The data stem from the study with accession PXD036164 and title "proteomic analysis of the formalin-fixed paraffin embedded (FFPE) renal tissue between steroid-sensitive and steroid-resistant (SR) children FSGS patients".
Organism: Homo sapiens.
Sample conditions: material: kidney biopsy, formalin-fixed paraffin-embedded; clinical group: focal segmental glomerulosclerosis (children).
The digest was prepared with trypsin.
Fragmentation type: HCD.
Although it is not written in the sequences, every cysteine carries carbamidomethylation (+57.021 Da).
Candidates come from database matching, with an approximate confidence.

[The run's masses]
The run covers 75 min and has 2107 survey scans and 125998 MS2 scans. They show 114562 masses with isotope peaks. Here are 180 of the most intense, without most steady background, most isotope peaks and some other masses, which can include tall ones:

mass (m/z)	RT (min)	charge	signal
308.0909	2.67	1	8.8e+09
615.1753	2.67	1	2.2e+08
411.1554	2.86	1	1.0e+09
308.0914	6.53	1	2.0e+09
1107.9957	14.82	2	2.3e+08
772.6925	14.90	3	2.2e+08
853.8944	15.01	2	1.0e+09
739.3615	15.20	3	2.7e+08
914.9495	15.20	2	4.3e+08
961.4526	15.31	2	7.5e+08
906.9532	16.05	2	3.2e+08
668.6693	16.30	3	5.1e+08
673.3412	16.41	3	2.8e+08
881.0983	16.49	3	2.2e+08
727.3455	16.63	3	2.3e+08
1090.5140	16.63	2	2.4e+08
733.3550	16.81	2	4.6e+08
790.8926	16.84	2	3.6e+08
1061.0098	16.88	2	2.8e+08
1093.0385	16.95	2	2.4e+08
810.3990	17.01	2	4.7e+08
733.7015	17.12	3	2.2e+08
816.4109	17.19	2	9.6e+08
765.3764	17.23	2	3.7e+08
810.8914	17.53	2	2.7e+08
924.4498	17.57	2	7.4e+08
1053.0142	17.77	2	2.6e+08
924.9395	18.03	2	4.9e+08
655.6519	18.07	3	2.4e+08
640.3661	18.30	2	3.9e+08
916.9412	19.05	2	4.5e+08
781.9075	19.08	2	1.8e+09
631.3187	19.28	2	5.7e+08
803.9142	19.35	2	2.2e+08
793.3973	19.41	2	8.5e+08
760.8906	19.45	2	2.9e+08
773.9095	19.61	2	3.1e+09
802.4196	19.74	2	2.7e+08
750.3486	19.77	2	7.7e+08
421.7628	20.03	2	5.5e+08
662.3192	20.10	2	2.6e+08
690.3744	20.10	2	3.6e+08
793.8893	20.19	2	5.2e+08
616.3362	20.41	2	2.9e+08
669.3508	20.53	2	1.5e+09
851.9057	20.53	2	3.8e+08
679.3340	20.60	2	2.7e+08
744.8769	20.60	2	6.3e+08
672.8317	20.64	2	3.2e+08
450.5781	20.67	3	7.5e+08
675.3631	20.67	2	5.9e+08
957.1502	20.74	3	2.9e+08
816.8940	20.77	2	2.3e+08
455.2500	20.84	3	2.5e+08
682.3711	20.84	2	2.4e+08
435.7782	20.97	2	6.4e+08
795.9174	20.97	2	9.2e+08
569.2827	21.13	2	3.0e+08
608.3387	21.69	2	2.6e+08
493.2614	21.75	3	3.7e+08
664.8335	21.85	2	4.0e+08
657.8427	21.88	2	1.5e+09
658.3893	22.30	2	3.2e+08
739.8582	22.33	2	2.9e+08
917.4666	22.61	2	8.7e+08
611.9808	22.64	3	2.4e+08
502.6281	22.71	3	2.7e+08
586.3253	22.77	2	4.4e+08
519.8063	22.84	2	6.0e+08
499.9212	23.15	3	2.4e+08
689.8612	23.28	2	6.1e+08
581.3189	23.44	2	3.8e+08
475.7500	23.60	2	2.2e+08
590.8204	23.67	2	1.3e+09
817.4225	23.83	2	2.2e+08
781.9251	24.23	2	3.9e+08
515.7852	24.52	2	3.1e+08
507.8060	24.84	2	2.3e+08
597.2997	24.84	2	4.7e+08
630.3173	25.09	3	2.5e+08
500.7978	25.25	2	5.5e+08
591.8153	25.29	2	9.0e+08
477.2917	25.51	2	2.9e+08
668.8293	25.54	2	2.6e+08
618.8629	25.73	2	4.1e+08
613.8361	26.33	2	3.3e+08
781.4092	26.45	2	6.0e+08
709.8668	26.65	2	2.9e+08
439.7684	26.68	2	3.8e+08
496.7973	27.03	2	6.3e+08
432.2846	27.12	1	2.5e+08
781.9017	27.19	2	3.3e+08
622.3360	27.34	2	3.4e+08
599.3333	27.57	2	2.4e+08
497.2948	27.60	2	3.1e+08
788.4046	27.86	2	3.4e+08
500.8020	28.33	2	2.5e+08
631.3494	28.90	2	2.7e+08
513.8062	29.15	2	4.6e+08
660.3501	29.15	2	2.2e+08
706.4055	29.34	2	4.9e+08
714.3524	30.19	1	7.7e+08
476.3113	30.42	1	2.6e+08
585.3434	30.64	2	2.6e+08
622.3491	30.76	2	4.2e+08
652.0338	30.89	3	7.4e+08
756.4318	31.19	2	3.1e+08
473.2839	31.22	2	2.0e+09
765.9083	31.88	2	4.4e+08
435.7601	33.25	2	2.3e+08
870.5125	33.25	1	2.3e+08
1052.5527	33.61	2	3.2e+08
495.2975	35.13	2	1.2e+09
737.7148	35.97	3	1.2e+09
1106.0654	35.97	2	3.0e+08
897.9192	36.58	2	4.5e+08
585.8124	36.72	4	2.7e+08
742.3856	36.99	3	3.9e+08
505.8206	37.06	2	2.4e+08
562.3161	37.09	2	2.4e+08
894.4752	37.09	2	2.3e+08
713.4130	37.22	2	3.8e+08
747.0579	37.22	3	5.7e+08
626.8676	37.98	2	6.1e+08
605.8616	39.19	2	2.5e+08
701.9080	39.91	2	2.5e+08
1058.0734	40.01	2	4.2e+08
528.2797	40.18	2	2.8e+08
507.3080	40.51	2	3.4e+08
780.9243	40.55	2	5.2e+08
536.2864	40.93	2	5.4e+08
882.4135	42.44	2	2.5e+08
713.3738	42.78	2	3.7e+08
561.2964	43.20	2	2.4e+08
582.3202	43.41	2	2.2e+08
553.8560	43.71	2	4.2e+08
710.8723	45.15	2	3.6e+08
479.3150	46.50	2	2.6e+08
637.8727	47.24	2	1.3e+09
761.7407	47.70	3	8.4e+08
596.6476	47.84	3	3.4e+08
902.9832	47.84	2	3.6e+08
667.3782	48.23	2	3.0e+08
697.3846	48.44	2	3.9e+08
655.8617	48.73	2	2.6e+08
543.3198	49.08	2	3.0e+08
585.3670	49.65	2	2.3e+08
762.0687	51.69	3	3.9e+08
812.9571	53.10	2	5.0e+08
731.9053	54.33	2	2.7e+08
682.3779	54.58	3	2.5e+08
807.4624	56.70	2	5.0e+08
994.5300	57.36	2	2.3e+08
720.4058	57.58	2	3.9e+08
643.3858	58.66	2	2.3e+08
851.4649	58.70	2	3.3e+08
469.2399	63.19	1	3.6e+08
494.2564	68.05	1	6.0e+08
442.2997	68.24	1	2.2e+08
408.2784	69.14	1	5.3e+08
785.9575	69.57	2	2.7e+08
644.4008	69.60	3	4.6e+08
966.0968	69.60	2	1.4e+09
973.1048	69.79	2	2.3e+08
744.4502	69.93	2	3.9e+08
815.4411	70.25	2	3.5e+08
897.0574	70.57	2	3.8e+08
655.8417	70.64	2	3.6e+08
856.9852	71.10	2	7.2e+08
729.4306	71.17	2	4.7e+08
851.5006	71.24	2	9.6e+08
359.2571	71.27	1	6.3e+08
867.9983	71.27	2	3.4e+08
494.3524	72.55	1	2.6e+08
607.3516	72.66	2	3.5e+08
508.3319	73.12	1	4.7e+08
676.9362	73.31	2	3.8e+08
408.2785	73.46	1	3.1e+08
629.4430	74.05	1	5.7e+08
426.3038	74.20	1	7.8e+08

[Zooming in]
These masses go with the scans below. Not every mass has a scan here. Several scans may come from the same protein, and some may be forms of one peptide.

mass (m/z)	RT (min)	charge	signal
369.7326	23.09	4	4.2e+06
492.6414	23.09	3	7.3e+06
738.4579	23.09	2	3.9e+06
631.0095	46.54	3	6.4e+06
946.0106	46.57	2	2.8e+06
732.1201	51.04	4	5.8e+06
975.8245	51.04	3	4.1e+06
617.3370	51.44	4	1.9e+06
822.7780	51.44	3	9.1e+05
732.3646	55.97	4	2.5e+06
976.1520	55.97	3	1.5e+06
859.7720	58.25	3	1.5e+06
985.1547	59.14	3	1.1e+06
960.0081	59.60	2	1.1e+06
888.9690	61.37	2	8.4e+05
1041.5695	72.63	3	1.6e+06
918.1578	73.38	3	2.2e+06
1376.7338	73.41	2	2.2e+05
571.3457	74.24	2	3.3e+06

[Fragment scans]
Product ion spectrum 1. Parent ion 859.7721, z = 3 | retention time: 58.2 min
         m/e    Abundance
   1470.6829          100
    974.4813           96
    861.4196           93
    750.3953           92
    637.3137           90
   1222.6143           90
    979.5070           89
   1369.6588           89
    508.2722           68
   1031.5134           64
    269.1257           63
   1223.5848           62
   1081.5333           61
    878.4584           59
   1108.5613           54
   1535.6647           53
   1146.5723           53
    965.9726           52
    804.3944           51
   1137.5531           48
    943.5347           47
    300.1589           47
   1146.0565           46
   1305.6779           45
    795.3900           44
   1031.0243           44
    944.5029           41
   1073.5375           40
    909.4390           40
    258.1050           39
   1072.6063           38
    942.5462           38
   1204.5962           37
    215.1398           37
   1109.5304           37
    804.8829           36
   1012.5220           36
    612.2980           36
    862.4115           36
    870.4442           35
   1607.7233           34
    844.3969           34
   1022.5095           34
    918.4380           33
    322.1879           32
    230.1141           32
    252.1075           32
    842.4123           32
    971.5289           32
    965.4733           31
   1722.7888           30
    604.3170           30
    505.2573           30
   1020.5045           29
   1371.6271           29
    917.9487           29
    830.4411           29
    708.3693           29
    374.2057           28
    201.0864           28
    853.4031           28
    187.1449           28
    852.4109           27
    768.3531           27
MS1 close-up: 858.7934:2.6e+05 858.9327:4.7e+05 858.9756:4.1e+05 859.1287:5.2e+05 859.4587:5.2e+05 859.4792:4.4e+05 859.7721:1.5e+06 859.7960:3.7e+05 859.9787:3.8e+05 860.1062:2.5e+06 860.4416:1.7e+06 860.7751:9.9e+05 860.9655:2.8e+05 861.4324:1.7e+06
Peptide candidates:
1. GTQETILLNHTFNETQIEWFR - secure
Identified fragments: 1470.6829 = y11; 974.4813 = y15 2+; 861.4196 = y13 2+; 750.3953 = y5; 637.3137 = y4; 979.5070 = y7; 1369.6588 = y10; 508.2722 = y3; 269.1257 = b3-H2O; 878.4584 = y6; 1108.5613 = y8; 965.9726 = y15-NH3 2+; 804.3944 = y12 2+; 1137.5531 = y18-NH3 2+; 1146.0565 = y18 2+; 795.3900 = y12-H2O 2+; 1031.0243 = y16 2+; 909.4390 = y14-NH3 2+; 1204.5962 = y9-H2O; 215.1398 = internal-TI; 612.2980 = b6-H2O; 1022.5095 = y16-NH3 2+; 322.1879 = y2; 230.1141 = internal-TQ; 965.4733 = y15-H2O 2+; 917.9487 = y14 2+; 187.1449 = internal-TI-CO; 852.4109 = y13-H2O 2+

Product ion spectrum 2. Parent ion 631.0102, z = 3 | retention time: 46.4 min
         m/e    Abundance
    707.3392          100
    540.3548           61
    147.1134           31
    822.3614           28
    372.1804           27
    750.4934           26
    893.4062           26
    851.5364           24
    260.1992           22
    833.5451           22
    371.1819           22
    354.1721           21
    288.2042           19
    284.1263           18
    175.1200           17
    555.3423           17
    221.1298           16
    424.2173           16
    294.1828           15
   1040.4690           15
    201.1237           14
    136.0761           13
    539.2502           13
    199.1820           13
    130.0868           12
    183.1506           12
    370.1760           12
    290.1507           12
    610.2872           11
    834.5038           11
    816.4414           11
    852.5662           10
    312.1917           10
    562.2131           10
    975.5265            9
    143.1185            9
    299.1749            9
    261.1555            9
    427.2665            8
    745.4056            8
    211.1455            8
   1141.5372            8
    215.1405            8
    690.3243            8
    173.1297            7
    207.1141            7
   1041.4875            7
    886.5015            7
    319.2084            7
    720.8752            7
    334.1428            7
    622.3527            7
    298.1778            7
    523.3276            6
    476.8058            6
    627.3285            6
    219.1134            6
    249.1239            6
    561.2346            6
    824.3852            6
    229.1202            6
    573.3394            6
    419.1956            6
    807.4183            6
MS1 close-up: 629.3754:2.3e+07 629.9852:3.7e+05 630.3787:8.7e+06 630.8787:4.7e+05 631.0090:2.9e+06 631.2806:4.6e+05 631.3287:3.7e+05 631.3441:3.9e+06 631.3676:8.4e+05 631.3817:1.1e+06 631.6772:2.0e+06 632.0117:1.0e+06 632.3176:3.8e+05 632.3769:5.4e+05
Peptide candidates:
1. KQGLLPLTFADPADYNK - secure
Identified fragments: 707.3392 = y6; 540.3548 = b5; 147.1134 = y1; 822.3614 = y7; 750.4934 = b7; 893.4062 = y8; 851.5364 = b8; 354.1721 = y6 2+; 284.1263 = internal-ADP; 221.1298 = internal-TF-CO; 424.2173 = y3; 294.1828 = internal-PLT-H2O; 1040.4690 = y9; 136.0761 = imm(Y); 539.2502 = y4; 130.0868 = y1-NH3; 183.1506 = internal-LP-CO; 610.2872 = y5; 834.5038 = b8-NH3; 312.1917 = internal-PLT; 299.1749 = internal-QGL; 261.1555 = y2; 427.2665 = b4; 211.1455 = internal-LP; 1141.5372 = y10; 215.1405 = internal-LT; 319.2084 = b6 2+; 334.1428 = internal-FAD; 523.3276 = b5-NH3; 219.1134 = internal-FA; 249.1239 = internal-TF; 561.2346 = internal-PADYN; 807.4183 = b15-NH3 2+

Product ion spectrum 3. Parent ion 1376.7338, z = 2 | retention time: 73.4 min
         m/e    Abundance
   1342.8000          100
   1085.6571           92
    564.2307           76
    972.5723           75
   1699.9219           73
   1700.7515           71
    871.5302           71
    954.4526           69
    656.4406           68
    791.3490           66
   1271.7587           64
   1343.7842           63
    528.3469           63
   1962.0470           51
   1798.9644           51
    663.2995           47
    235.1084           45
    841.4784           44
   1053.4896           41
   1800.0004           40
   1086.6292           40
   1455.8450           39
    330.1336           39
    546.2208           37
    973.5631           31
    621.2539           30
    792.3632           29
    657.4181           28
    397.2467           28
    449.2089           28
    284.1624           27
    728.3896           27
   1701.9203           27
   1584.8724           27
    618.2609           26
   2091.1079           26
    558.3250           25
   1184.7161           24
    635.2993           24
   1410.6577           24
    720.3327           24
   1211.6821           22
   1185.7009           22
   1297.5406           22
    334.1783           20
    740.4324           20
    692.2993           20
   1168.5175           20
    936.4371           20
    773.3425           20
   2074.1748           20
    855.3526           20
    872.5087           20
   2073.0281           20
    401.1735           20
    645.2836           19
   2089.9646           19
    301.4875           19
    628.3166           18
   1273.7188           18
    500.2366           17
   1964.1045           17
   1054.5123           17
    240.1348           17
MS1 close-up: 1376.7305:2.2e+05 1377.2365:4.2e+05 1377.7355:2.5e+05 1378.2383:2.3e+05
Peptide candidates:
1. YAVDDVQYVDEIASVLTSQKPSVLL - secure
Identified fragments: 1342.8000 = y13; 1085.6571 = y10; 564.2307 = b5; 972.5723 = y9; 1699.9219 = y16; 871.5302 = y8; 656.4406 = y6; 791.3490 = b7; 1271.7587 = y12; 528.3469 = y5; 1962.0470 = y18; 663.2995 = b6; 235.1084 = b2; 841.4784 = y16-H2O 2+; 1053.4896 = b9; 546.2208 = b5-H2O; 397.2467 = internal-PSVL; 449.2089 = b4; 284.1624 = internal-PSV; 1184.7161 = y11; 1410.6577 = b12; 1297.5406 = b11; 334.1783 = b3; 1168.5175 = b10; 773.3425 = b7-H2O; 645.2836 = b6-H2O

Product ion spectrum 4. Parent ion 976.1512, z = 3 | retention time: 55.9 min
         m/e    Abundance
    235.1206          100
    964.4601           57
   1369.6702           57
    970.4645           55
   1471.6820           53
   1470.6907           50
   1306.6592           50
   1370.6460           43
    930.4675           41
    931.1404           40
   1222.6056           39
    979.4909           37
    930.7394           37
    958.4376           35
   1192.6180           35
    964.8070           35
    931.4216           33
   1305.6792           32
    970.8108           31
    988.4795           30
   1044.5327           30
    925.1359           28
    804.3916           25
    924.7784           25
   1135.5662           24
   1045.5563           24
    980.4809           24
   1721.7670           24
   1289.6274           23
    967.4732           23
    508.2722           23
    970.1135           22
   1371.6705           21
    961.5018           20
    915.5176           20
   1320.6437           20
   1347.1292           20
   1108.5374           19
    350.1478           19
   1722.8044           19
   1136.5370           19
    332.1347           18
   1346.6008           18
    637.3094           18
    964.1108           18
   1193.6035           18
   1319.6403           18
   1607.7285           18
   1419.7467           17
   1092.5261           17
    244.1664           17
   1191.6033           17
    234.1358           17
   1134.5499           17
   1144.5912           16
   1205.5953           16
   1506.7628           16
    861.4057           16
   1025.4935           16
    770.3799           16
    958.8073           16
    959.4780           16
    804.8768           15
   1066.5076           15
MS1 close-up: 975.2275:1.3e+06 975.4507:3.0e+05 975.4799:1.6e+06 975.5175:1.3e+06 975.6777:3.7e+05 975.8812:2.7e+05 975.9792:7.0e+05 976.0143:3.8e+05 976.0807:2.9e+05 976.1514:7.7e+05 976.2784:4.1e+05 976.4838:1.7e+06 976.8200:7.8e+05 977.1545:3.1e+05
Against scan 1, the neutral mass is about 349.14 Da heavier. Shared peaks include scan 1's y3, y4, y7, y8, y10, y11, y12 2+ and y13 2+.
Peptide candidates:
1. HPN(deam)GTQETILLNHTFNETQIEWFR - probable
Identified fragments: 235.1206 = b2; 1369.6702 = y10; 970.4645 = precursor-NH3 3+; 1471.6820 = y11 isotope; 1470.6907 = y11; 1222.6056 = y9; 979.4909 = y7; 804.3916 = y12 2+; 508.2722 = y3; 961.5018 = y7-H2O; 1320.6437 = b12 isotope; 1108.5374 = y8; 350.1478 = b3; 1136.5370 = b20-H2O 2+; 332.1347 = b3-H2O; 637.3094 = y4; 1319.6403 = b12; 1607.7285 = y12; 1092.5261 = b10; 1205.5953 = b11; 861.4057 = y13 2+; 770.3799 = b14-H2O 2+

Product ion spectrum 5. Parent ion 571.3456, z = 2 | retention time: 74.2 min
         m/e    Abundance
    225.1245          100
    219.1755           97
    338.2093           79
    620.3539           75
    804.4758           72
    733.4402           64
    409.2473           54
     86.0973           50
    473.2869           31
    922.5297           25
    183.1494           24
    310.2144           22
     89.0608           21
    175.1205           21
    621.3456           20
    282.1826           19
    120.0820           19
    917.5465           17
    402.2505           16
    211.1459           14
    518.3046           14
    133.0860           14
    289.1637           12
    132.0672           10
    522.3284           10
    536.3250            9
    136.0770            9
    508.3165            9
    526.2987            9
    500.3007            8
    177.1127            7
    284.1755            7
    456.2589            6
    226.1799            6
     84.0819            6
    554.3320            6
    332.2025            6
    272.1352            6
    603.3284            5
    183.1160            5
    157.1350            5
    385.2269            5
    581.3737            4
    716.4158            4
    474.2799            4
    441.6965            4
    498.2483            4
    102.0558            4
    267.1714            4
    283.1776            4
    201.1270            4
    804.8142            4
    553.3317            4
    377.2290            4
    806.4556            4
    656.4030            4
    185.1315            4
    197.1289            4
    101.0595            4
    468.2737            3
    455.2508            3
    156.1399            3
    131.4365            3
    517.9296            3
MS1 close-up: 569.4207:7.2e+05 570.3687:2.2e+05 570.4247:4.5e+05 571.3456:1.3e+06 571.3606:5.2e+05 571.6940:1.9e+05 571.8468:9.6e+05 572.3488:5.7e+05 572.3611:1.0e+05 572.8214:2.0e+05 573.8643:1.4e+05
Peptide candidates:
1. (fo)-VPLALFALNR - probable
Identified fragments: 225.1245 = b2; 338.2093 = b3; 620.3539 = y5; 804.4758 = y7; 733.4402 = y6; 409.2473 = b4; 86.0973 = imm(L/I); 473.2869 = y4; 183.1494 = internal-PL-CO; 310.2144 = a3; 175.1205 = y1; 282.1826 = internal-PLA; 120.0820 = imm(F); 402.2505 = y3; 211.1459 = internal-PL; 289.1637 = y2; 522.3284 = b5; 456.2589 = y4-NH3; 272.1352 = y2-NH3; 603.3284 = y5-NH3; 157.1350 = internal-LA-CO; 385.2269 = y3-NH3; 716.4158 = y6-NH3; 185.1315 = internal-LA; 197.1289 = a2

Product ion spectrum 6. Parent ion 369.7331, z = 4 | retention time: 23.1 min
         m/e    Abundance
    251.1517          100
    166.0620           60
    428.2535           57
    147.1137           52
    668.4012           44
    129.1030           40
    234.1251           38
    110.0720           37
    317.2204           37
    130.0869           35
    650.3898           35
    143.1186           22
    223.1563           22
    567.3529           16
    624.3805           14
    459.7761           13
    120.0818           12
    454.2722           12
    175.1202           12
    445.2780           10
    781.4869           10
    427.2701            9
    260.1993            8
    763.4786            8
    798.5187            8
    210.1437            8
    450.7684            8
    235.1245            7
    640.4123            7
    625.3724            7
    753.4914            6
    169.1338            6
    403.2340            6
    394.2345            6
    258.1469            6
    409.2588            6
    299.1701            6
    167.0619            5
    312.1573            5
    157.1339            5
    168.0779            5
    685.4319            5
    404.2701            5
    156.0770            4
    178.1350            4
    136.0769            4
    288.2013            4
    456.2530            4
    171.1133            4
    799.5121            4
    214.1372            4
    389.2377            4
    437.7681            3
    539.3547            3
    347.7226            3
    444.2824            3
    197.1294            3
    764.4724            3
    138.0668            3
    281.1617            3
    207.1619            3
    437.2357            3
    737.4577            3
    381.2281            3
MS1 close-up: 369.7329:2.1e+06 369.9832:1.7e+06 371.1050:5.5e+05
Peptide candidates: none found

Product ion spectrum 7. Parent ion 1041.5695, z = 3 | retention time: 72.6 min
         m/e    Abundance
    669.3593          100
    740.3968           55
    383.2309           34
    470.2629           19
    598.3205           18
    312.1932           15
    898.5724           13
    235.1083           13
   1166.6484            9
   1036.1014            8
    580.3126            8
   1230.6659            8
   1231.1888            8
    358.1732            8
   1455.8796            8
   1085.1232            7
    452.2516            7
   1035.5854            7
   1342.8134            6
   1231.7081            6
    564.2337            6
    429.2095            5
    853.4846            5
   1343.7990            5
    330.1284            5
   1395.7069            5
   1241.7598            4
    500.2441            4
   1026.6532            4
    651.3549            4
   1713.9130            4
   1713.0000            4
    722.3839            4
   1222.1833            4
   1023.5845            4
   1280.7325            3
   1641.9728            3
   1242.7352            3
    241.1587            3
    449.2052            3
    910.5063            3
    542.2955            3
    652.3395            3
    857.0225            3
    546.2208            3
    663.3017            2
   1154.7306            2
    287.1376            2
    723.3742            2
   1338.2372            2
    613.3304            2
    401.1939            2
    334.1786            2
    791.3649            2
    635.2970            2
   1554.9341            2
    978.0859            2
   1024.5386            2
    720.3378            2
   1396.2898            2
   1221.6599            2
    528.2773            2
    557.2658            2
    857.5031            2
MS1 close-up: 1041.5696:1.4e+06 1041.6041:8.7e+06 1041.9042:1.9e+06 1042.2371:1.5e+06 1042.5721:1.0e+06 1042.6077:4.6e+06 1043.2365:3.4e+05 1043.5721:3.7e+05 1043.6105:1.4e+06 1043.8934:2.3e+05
Against scan 3, the neutral mass is about 370.23 Da heavier. Shared peaks include that scan's b2, b3, b4, b5, b6 and b7. Moved by the same mass: that scan's y5 to 898.5724 (y8 here), y6 to 1026.6532 (y9 here), y8 to 1241.7598 (y11 here), y9 to 1342.8134 (y12 here), y10 to 1455.8796 (y13 here).
Peptide candidates:
1. YAVDDVQYVDEIASVLTSQKPSVLLTLR - secure
Identified fragments: 898.5724 = y8; 235.1083 = b2; 1166.6484 = y21 2+; 1230.6659 = y22 2+; 1455.8796 = y13; 1085.1232 = y20 2+; 1035.5854 = y19 2+; 1342.8134 = y12; 564.2337 = b5; 330.1284 = internal-VDD; 1241.7598 = y11; 1026.6532 = y9; 1713.0000 = y16; 1222.1833 = y22-NH3 2+; 1641.9728 = y15; 449.2052 = b4; 857.0225 = y16 2+; 546.2208 = b5-H2O; 663.3017 = b6; 1154.7306 = y10; 334.1786 = b3; 791.3649 = b7; 1554.9341 = y14; 978.0859 = y18 2+; 1221.6599 = y22-H2O 2+

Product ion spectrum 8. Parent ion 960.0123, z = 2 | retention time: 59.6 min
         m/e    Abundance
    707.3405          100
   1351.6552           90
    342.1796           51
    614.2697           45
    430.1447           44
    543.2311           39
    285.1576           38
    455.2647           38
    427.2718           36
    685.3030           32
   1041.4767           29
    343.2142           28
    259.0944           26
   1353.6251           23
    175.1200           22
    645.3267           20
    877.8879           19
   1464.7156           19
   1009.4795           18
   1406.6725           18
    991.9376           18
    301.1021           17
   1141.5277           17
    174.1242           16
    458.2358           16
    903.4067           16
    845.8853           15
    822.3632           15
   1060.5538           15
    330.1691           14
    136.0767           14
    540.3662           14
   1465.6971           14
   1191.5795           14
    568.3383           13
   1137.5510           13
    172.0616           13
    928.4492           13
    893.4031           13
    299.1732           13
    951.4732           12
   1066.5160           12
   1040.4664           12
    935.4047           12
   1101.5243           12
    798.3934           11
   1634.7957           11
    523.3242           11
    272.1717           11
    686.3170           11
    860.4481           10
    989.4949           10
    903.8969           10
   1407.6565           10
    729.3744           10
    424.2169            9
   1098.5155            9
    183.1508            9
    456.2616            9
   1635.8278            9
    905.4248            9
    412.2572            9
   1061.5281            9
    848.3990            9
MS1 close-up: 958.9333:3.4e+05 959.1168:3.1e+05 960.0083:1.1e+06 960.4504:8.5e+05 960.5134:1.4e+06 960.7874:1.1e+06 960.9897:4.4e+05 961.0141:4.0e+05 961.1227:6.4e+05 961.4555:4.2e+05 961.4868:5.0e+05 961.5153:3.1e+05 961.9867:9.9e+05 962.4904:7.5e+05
Compared with scan 2, the neutral mass is about 28.00 Da heavier. Recurring here: scan 2's y3, y6, y7, y8, y9 and y10. Moved by the same mass: scan 2's b4 to 455.2647.
Peptide candidates:
1. K(fo)QGLLPLTFADPADYNK - probable
Identified fragments: 707.3405 = y6; 1351.6552 = y12; 342.1796 = b3; 285.1576 = b2; 455.2647 = b4; 645.3267 = internal-PLTFAD; 1464.7156 = y13; 1141.5277 = y10; 822.3632 = y7; 136.0767 = imm(Y); 568.3383 = b5; 893.4031 = y8; 299.1732 = internal-QGL; 951.4732 = precursor-NH3 2+; 1040.4664 = y9; 424.2169 = y3; 412.2572 = internal-QGLL

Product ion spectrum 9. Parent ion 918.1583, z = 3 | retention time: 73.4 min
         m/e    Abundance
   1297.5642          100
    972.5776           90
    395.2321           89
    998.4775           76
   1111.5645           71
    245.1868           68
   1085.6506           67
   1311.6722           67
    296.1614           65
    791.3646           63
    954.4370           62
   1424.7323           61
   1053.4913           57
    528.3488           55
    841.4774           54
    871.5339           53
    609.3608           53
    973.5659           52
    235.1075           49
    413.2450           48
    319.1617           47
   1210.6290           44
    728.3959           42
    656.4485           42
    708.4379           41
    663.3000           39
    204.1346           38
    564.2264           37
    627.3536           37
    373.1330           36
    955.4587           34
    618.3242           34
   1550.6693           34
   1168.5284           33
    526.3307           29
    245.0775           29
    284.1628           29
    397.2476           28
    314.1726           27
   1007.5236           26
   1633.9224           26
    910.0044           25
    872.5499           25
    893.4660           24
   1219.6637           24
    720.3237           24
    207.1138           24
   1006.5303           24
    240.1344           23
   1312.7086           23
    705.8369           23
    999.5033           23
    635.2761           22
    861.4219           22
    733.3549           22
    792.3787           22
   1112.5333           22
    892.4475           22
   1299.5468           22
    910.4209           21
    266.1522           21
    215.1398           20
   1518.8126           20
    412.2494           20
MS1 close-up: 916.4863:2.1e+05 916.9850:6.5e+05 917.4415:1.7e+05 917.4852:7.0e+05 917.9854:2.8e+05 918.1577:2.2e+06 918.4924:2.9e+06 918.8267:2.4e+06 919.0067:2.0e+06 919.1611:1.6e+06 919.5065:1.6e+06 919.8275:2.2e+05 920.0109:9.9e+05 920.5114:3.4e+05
The same neutral mass as scan 3, at another charge and at about the same time. Recurring here: scan 3's b7, b9, b10, b11, y5, y8, y9 and y10.
Peptide candidates:
1. YAVDDVQYVDEIASVLTSQKPSVLL - secure
Identified fragments: 1297.5642 = b11; 972.5776 = y9; 245.1868 = y2; 1085.6506 = y10; 296.1614 = internal-EIA-H2O; 791.3646 = b7; 954.4370 = b8; 1053.4913 = b9; 528.3488 = y5; 841.4774 = y16-H2O 2+; 871.5339 = y8; 235.1075 = b2; 663.3000 = b6; 564.2264 = b5; 1168.5284 = b10; 284.1628 = internal-PSV; 397.2476 = internal-PSVL; 314.1726 = internal-EIA; 207.1138 = a2; 266.1522 = internal-PSV-H2O

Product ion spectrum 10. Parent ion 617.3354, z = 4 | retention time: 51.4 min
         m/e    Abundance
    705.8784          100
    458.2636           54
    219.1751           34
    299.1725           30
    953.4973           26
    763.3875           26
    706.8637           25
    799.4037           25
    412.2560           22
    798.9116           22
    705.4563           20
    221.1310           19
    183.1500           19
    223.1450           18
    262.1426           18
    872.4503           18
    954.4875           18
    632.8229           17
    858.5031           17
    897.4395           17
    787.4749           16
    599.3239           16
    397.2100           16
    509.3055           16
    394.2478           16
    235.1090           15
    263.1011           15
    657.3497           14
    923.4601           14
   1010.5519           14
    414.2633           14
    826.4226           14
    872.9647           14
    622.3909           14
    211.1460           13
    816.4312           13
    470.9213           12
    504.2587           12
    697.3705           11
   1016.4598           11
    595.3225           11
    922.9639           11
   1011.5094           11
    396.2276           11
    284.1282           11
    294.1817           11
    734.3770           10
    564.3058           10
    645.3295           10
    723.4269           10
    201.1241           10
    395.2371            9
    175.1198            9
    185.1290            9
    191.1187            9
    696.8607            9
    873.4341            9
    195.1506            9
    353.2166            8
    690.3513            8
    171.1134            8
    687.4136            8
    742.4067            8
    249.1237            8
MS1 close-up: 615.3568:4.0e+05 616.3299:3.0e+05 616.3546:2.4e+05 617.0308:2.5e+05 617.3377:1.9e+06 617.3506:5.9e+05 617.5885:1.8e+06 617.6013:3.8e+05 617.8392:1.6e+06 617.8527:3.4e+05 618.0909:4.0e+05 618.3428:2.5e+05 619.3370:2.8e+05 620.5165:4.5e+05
Peptide candidates:
1. QGLLPLTFADPADYNK(me)IHPVDK - favoured
2. QGLLPLTFADPAD(me)YNKIHPVDK - outside chance
Identified fragments, taking the likeliest candidate: 705.8784 = y12 2+; 458.2636 = y4; 299.1725 = b3; 763.3875 = y13 2+; 412.2560 = b4; 798.9116 = y14 2+; 221.1310 = internal-TF-CO; 183.1500 = internal-LP-CO; 262.1426 = y2; 872.4503 = y15 2+; 509.3055 = b5; 394.2478 = b4-H2O; 657.3497 = y11 2+; 923.4601 = y16 2+ isotope; 622.3909 = b6; 211.1460 = internal-LP; 470.9213 = y12 3+; 697.3705 = y12-NH3 2+; 595.3225 = y5; 922.9639 = y16 2+; 564.3058 = y9 2+; 645.3295 = internal-PLTFAD; 723.4269 = b7; 696.8607 = y12-H2O 2+; 171.1134 = internal-GL; 249.1237 = internal-TF

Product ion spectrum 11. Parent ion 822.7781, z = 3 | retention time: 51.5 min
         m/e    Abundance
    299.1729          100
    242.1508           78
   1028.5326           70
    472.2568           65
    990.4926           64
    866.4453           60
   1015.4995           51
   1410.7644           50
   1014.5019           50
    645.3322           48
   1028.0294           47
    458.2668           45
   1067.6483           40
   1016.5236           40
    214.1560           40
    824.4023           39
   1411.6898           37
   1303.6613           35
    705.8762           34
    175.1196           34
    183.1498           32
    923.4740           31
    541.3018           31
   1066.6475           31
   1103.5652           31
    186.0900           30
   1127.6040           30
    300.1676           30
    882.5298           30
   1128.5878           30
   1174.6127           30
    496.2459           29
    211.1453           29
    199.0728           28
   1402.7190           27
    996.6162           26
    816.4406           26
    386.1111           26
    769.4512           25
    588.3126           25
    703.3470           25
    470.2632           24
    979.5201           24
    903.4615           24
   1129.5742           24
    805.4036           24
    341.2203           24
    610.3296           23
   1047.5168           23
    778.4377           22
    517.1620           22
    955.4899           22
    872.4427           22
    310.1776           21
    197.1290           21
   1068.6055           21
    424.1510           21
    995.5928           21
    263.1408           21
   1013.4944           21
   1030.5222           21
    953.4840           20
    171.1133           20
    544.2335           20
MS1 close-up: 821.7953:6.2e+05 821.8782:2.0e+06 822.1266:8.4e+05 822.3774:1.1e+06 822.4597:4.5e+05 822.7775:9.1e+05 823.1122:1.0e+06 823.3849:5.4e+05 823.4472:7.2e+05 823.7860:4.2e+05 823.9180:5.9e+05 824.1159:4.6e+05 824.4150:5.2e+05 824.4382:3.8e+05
Peptide candidates:
1. QGLLPLTFADPADYNK(me)IHPVDK - outside chance
2. QGLLPLTFADPAD(me)YNKIHPVDK - outside chance
Identified fragments, taking the likeliest candidate: 299.1729 = b3; 1028.5326 = y18 2+ isotope; 1410.7644 = y12; 1028.0294 = y18 2+; 458.2668 = y4; 705.8762 = y12 2+; 186.0900 = b2; 1127.6040 = y9; 979.5201 = y17 2+; 872.4427 = y15 2+

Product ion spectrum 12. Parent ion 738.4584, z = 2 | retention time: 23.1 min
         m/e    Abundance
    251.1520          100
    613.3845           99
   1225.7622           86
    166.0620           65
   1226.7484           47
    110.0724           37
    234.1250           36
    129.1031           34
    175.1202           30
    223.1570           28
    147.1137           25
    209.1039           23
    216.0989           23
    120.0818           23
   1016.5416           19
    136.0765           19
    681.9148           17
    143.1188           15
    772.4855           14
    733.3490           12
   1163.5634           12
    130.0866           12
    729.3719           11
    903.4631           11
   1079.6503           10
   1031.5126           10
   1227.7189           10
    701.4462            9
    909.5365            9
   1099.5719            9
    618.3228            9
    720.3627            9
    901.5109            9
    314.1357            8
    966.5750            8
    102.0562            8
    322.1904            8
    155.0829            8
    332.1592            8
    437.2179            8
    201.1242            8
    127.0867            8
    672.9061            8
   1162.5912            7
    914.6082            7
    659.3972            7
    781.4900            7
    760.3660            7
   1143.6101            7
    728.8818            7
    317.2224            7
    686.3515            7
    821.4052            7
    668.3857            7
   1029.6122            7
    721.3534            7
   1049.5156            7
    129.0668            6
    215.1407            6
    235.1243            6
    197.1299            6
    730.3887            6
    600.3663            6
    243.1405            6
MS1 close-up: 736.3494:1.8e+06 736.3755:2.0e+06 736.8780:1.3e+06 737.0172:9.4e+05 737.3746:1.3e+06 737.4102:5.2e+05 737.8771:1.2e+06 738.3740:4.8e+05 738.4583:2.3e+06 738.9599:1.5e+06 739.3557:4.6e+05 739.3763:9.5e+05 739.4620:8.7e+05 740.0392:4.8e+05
Peptide candidates:
1. IHPVDK(me)LTIQGLK - probable
Identified fragments: 251.1520 = b2; 613.3845 = y11 2+; 1225.7622 = y11; 110.0724 = imm(H); 129.1031 = y1-H2O; 223.1570 = a2; 147.1137 = y1; 681.9148 = y12 2+; 130.0866 = y1-NH3; 901.5109 = b8-NH3; 672.9061 = y12-H2O 2+; 914.6082 = y8; 317.2224 = y3; 215.1407 = internal-LT; 197.1299 = internal-PV

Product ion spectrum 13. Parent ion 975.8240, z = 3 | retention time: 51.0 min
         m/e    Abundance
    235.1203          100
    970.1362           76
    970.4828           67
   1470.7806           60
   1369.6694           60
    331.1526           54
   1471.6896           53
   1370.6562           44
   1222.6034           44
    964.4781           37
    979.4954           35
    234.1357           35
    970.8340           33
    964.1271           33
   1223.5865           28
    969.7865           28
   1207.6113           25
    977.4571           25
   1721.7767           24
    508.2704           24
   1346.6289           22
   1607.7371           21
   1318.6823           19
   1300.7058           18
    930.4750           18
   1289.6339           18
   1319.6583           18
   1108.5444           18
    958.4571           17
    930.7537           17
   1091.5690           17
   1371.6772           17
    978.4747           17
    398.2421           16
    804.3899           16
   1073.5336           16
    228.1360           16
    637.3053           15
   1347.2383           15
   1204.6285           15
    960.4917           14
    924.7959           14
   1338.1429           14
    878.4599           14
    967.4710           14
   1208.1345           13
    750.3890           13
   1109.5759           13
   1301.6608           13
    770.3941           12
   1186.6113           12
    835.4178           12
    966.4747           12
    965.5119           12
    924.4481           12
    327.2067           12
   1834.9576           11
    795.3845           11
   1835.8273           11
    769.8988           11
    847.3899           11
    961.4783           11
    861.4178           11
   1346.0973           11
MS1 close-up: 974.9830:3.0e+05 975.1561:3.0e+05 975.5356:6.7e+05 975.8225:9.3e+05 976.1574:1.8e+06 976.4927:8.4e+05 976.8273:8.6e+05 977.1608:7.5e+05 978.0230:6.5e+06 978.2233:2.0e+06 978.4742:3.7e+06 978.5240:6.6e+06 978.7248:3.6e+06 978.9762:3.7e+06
Compared with scan 4, the neutral mass is about 0.98 Da lighter. Shared peaks include that scan's y4, y7, y8, y9, y10, y12, y12 2+ and y13 2+. Shifted by that mass: that scan's b10 to 1091.5690, b11 to 1204.6285, b12 to 1318.6823.
Peptide candidates:
1. HPNGTQETILLNHTFNETQIEWFR - secure
Identified fragments: 235.1203 = b2; 970.1362 = precursor-NH3 3+; 1369.6694 = y10; 331.1526 = b3-H2O; 1222.6034 = y9; 979.4954 = y7; 1721.7767 = y13; 508.2704 = y3; 1607.7371 = y12; 1318.6823 = b12; 1108.5444 = y8; 1091.5690 = b10; 978.4747 = b9; 804.3899 = y12 2+; 1073.5336 = b10-H2O; 228.1360 = internal-LN; 637.3053 = y4; 1204.6285 = b11; 878.4599 = y6; 750.3890 = y5; 1301.6608 = b12-NH3; 770.3941 = b14-NH3 2+; 1186.6113 = b11-H2O; 795.3845 = y12-H2O 2+; 769.8988 = b14-H2O 2+; 847.3899 = b8-H2O; 961.4783 = y7-H2O; 861.4178 = y13 2+

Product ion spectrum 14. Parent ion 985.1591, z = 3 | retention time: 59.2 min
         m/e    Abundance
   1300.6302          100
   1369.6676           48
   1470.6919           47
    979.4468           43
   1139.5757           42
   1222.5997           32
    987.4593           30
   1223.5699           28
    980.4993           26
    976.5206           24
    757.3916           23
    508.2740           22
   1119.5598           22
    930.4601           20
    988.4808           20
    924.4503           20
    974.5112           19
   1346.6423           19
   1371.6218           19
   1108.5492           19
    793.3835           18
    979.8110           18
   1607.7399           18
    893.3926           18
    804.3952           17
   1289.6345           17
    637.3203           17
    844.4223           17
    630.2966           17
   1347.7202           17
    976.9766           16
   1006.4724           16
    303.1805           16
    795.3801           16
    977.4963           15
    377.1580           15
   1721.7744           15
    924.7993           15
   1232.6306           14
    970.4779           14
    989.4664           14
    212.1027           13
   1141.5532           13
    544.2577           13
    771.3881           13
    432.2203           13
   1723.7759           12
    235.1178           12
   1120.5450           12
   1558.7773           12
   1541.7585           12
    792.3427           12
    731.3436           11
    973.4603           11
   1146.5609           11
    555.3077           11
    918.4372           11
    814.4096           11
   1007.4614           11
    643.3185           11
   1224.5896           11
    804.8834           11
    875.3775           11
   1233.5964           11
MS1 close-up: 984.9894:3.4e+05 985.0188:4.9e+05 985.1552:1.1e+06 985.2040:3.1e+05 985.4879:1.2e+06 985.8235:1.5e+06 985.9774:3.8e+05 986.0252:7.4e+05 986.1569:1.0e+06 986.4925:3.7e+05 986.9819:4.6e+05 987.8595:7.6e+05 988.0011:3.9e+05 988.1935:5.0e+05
Against scan 13, the neutral mass is about 28.01 Da heavier. Shared peaks include that scan's y3, y4, y8, y9, y10, y12, y12 2+ and y13. Moved by the same mass: that scan's b9 to 1006.4724, b10 to 1119.5598, b11 to 1232.6306.
Peptide candidates:
1. (fo)-HPNGTQETILLNHTFNETQIEWFR - uncertain
2. HPNGT(fo)QETILLNHTFNETQIEWFR - outside chance
Identified fragments, taking the likeliest candidate: 1369.6676 = y10; 1470.6919 = y11; 979.4468 = b17-NH3 2+; 1222.5997 = y9; 1223.5699 = b21 2+; 508.2740 = y3; 1119.5598 = b10; 974.5112 = y15 2+; 1108.5492 = y8; 1607.7399 = y12; 893.3926 = b8; 804.3952 = y12 2+; 637.3203 = y4; 1006.4724 = b9; 795.3801 = y12-H2O 2+; 377.1580 = b3; 1721.7744 = y13; 1232.6306 = b11; 235.1178 = a2; 792.3427 = b7; 875.3775 = b8-H2O

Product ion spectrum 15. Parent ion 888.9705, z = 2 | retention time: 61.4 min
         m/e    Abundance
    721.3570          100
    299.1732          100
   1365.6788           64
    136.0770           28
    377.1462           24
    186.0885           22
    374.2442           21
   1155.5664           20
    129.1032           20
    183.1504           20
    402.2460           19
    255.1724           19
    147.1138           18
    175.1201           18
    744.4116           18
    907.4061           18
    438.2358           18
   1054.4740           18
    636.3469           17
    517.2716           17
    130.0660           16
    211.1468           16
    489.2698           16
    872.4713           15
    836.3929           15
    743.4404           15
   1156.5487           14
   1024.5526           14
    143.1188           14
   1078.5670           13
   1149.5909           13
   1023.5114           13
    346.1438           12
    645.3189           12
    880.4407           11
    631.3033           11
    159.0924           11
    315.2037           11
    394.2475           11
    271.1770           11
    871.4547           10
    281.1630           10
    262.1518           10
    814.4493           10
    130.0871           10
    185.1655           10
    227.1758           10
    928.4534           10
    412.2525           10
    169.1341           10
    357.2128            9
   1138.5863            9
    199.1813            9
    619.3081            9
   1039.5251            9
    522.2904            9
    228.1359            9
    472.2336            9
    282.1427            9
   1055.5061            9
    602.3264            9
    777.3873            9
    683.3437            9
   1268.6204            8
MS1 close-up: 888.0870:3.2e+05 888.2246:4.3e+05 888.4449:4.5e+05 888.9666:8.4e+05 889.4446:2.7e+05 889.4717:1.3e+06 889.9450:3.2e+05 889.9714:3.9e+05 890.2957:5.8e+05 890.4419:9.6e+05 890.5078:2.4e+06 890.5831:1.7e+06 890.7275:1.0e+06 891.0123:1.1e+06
Peptide candidates: no confident match

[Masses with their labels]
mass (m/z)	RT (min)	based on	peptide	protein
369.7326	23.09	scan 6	unknown	-
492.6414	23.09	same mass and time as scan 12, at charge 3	IHPVDK(me)LTIQGLK	ACO2
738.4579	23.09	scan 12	IHPVDK(me)LTIQGLK	ACO2
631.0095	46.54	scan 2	KQGLLPLTFADPADYNK	ACO2
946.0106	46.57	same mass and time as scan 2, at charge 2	KQGLLPLTFADPADYNK	ACO2
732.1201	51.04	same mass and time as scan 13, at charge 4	HPNGTQETILLNHTFNETQIEWFR	ACO2
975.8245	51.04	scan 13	HPNGTQETILLNHTFNETQIEWFR	ACO2
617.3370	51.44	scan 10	QGLLPLTFADPADYNK(me)IHPVDK (site uncertain)	ACO2
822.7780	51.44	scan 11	QGLLPLTFADPADYNK(me)IHPVDK (only a guess)	ACO2, if the peptide is right
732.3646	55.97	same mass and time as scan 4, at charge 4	HPN(deam)GTQETILLNHTFNETQIEWFR	ACO2
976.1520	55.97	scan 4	HPN(deam)GTQETILLNHTFNETQIEWFR	ACO2
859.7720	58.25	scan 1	GTQETILLNHTFNETQIEWFR	ACO2
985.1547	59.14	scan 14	(fo)-HPNGTQETILLNHTFNETQIEWFR (uncertain)	ACO2, if the peptide is right
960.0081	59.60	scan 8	K(fo)QGLLPLTFADPADYNK	ACO2
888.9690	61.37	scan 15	unknown	-
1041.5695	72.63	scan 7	YAVDDVQYVDEIASVLTSQKPSVLLTLR	PEPD
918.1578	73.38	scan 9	YAVDDVQYVDEIASVLTSQKPSVLL	PEPD
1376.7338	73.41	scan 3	YAVDDVQYVDEIASVLTSQKPSVLL	PEPD
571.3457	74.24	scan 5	(fo)-VPLALFALNR	PEPD

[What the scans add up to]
- Scans 1, 2, 4, 8, 10, 12 and 13: 5 peptides of Aconitate hydratase, mitochondrial (ACO2, Q99798). These scans cover residues 701-730 and 744-767 of its 780 residues. Scans 11 and 14 may belong here too.
- Scans 3, 5, 7 and 9: 3 peptides of Xaa-Pro dipeptidase (PEPD, P12955). These scans cover residues 18-27 and 121-148 of its 493 residues.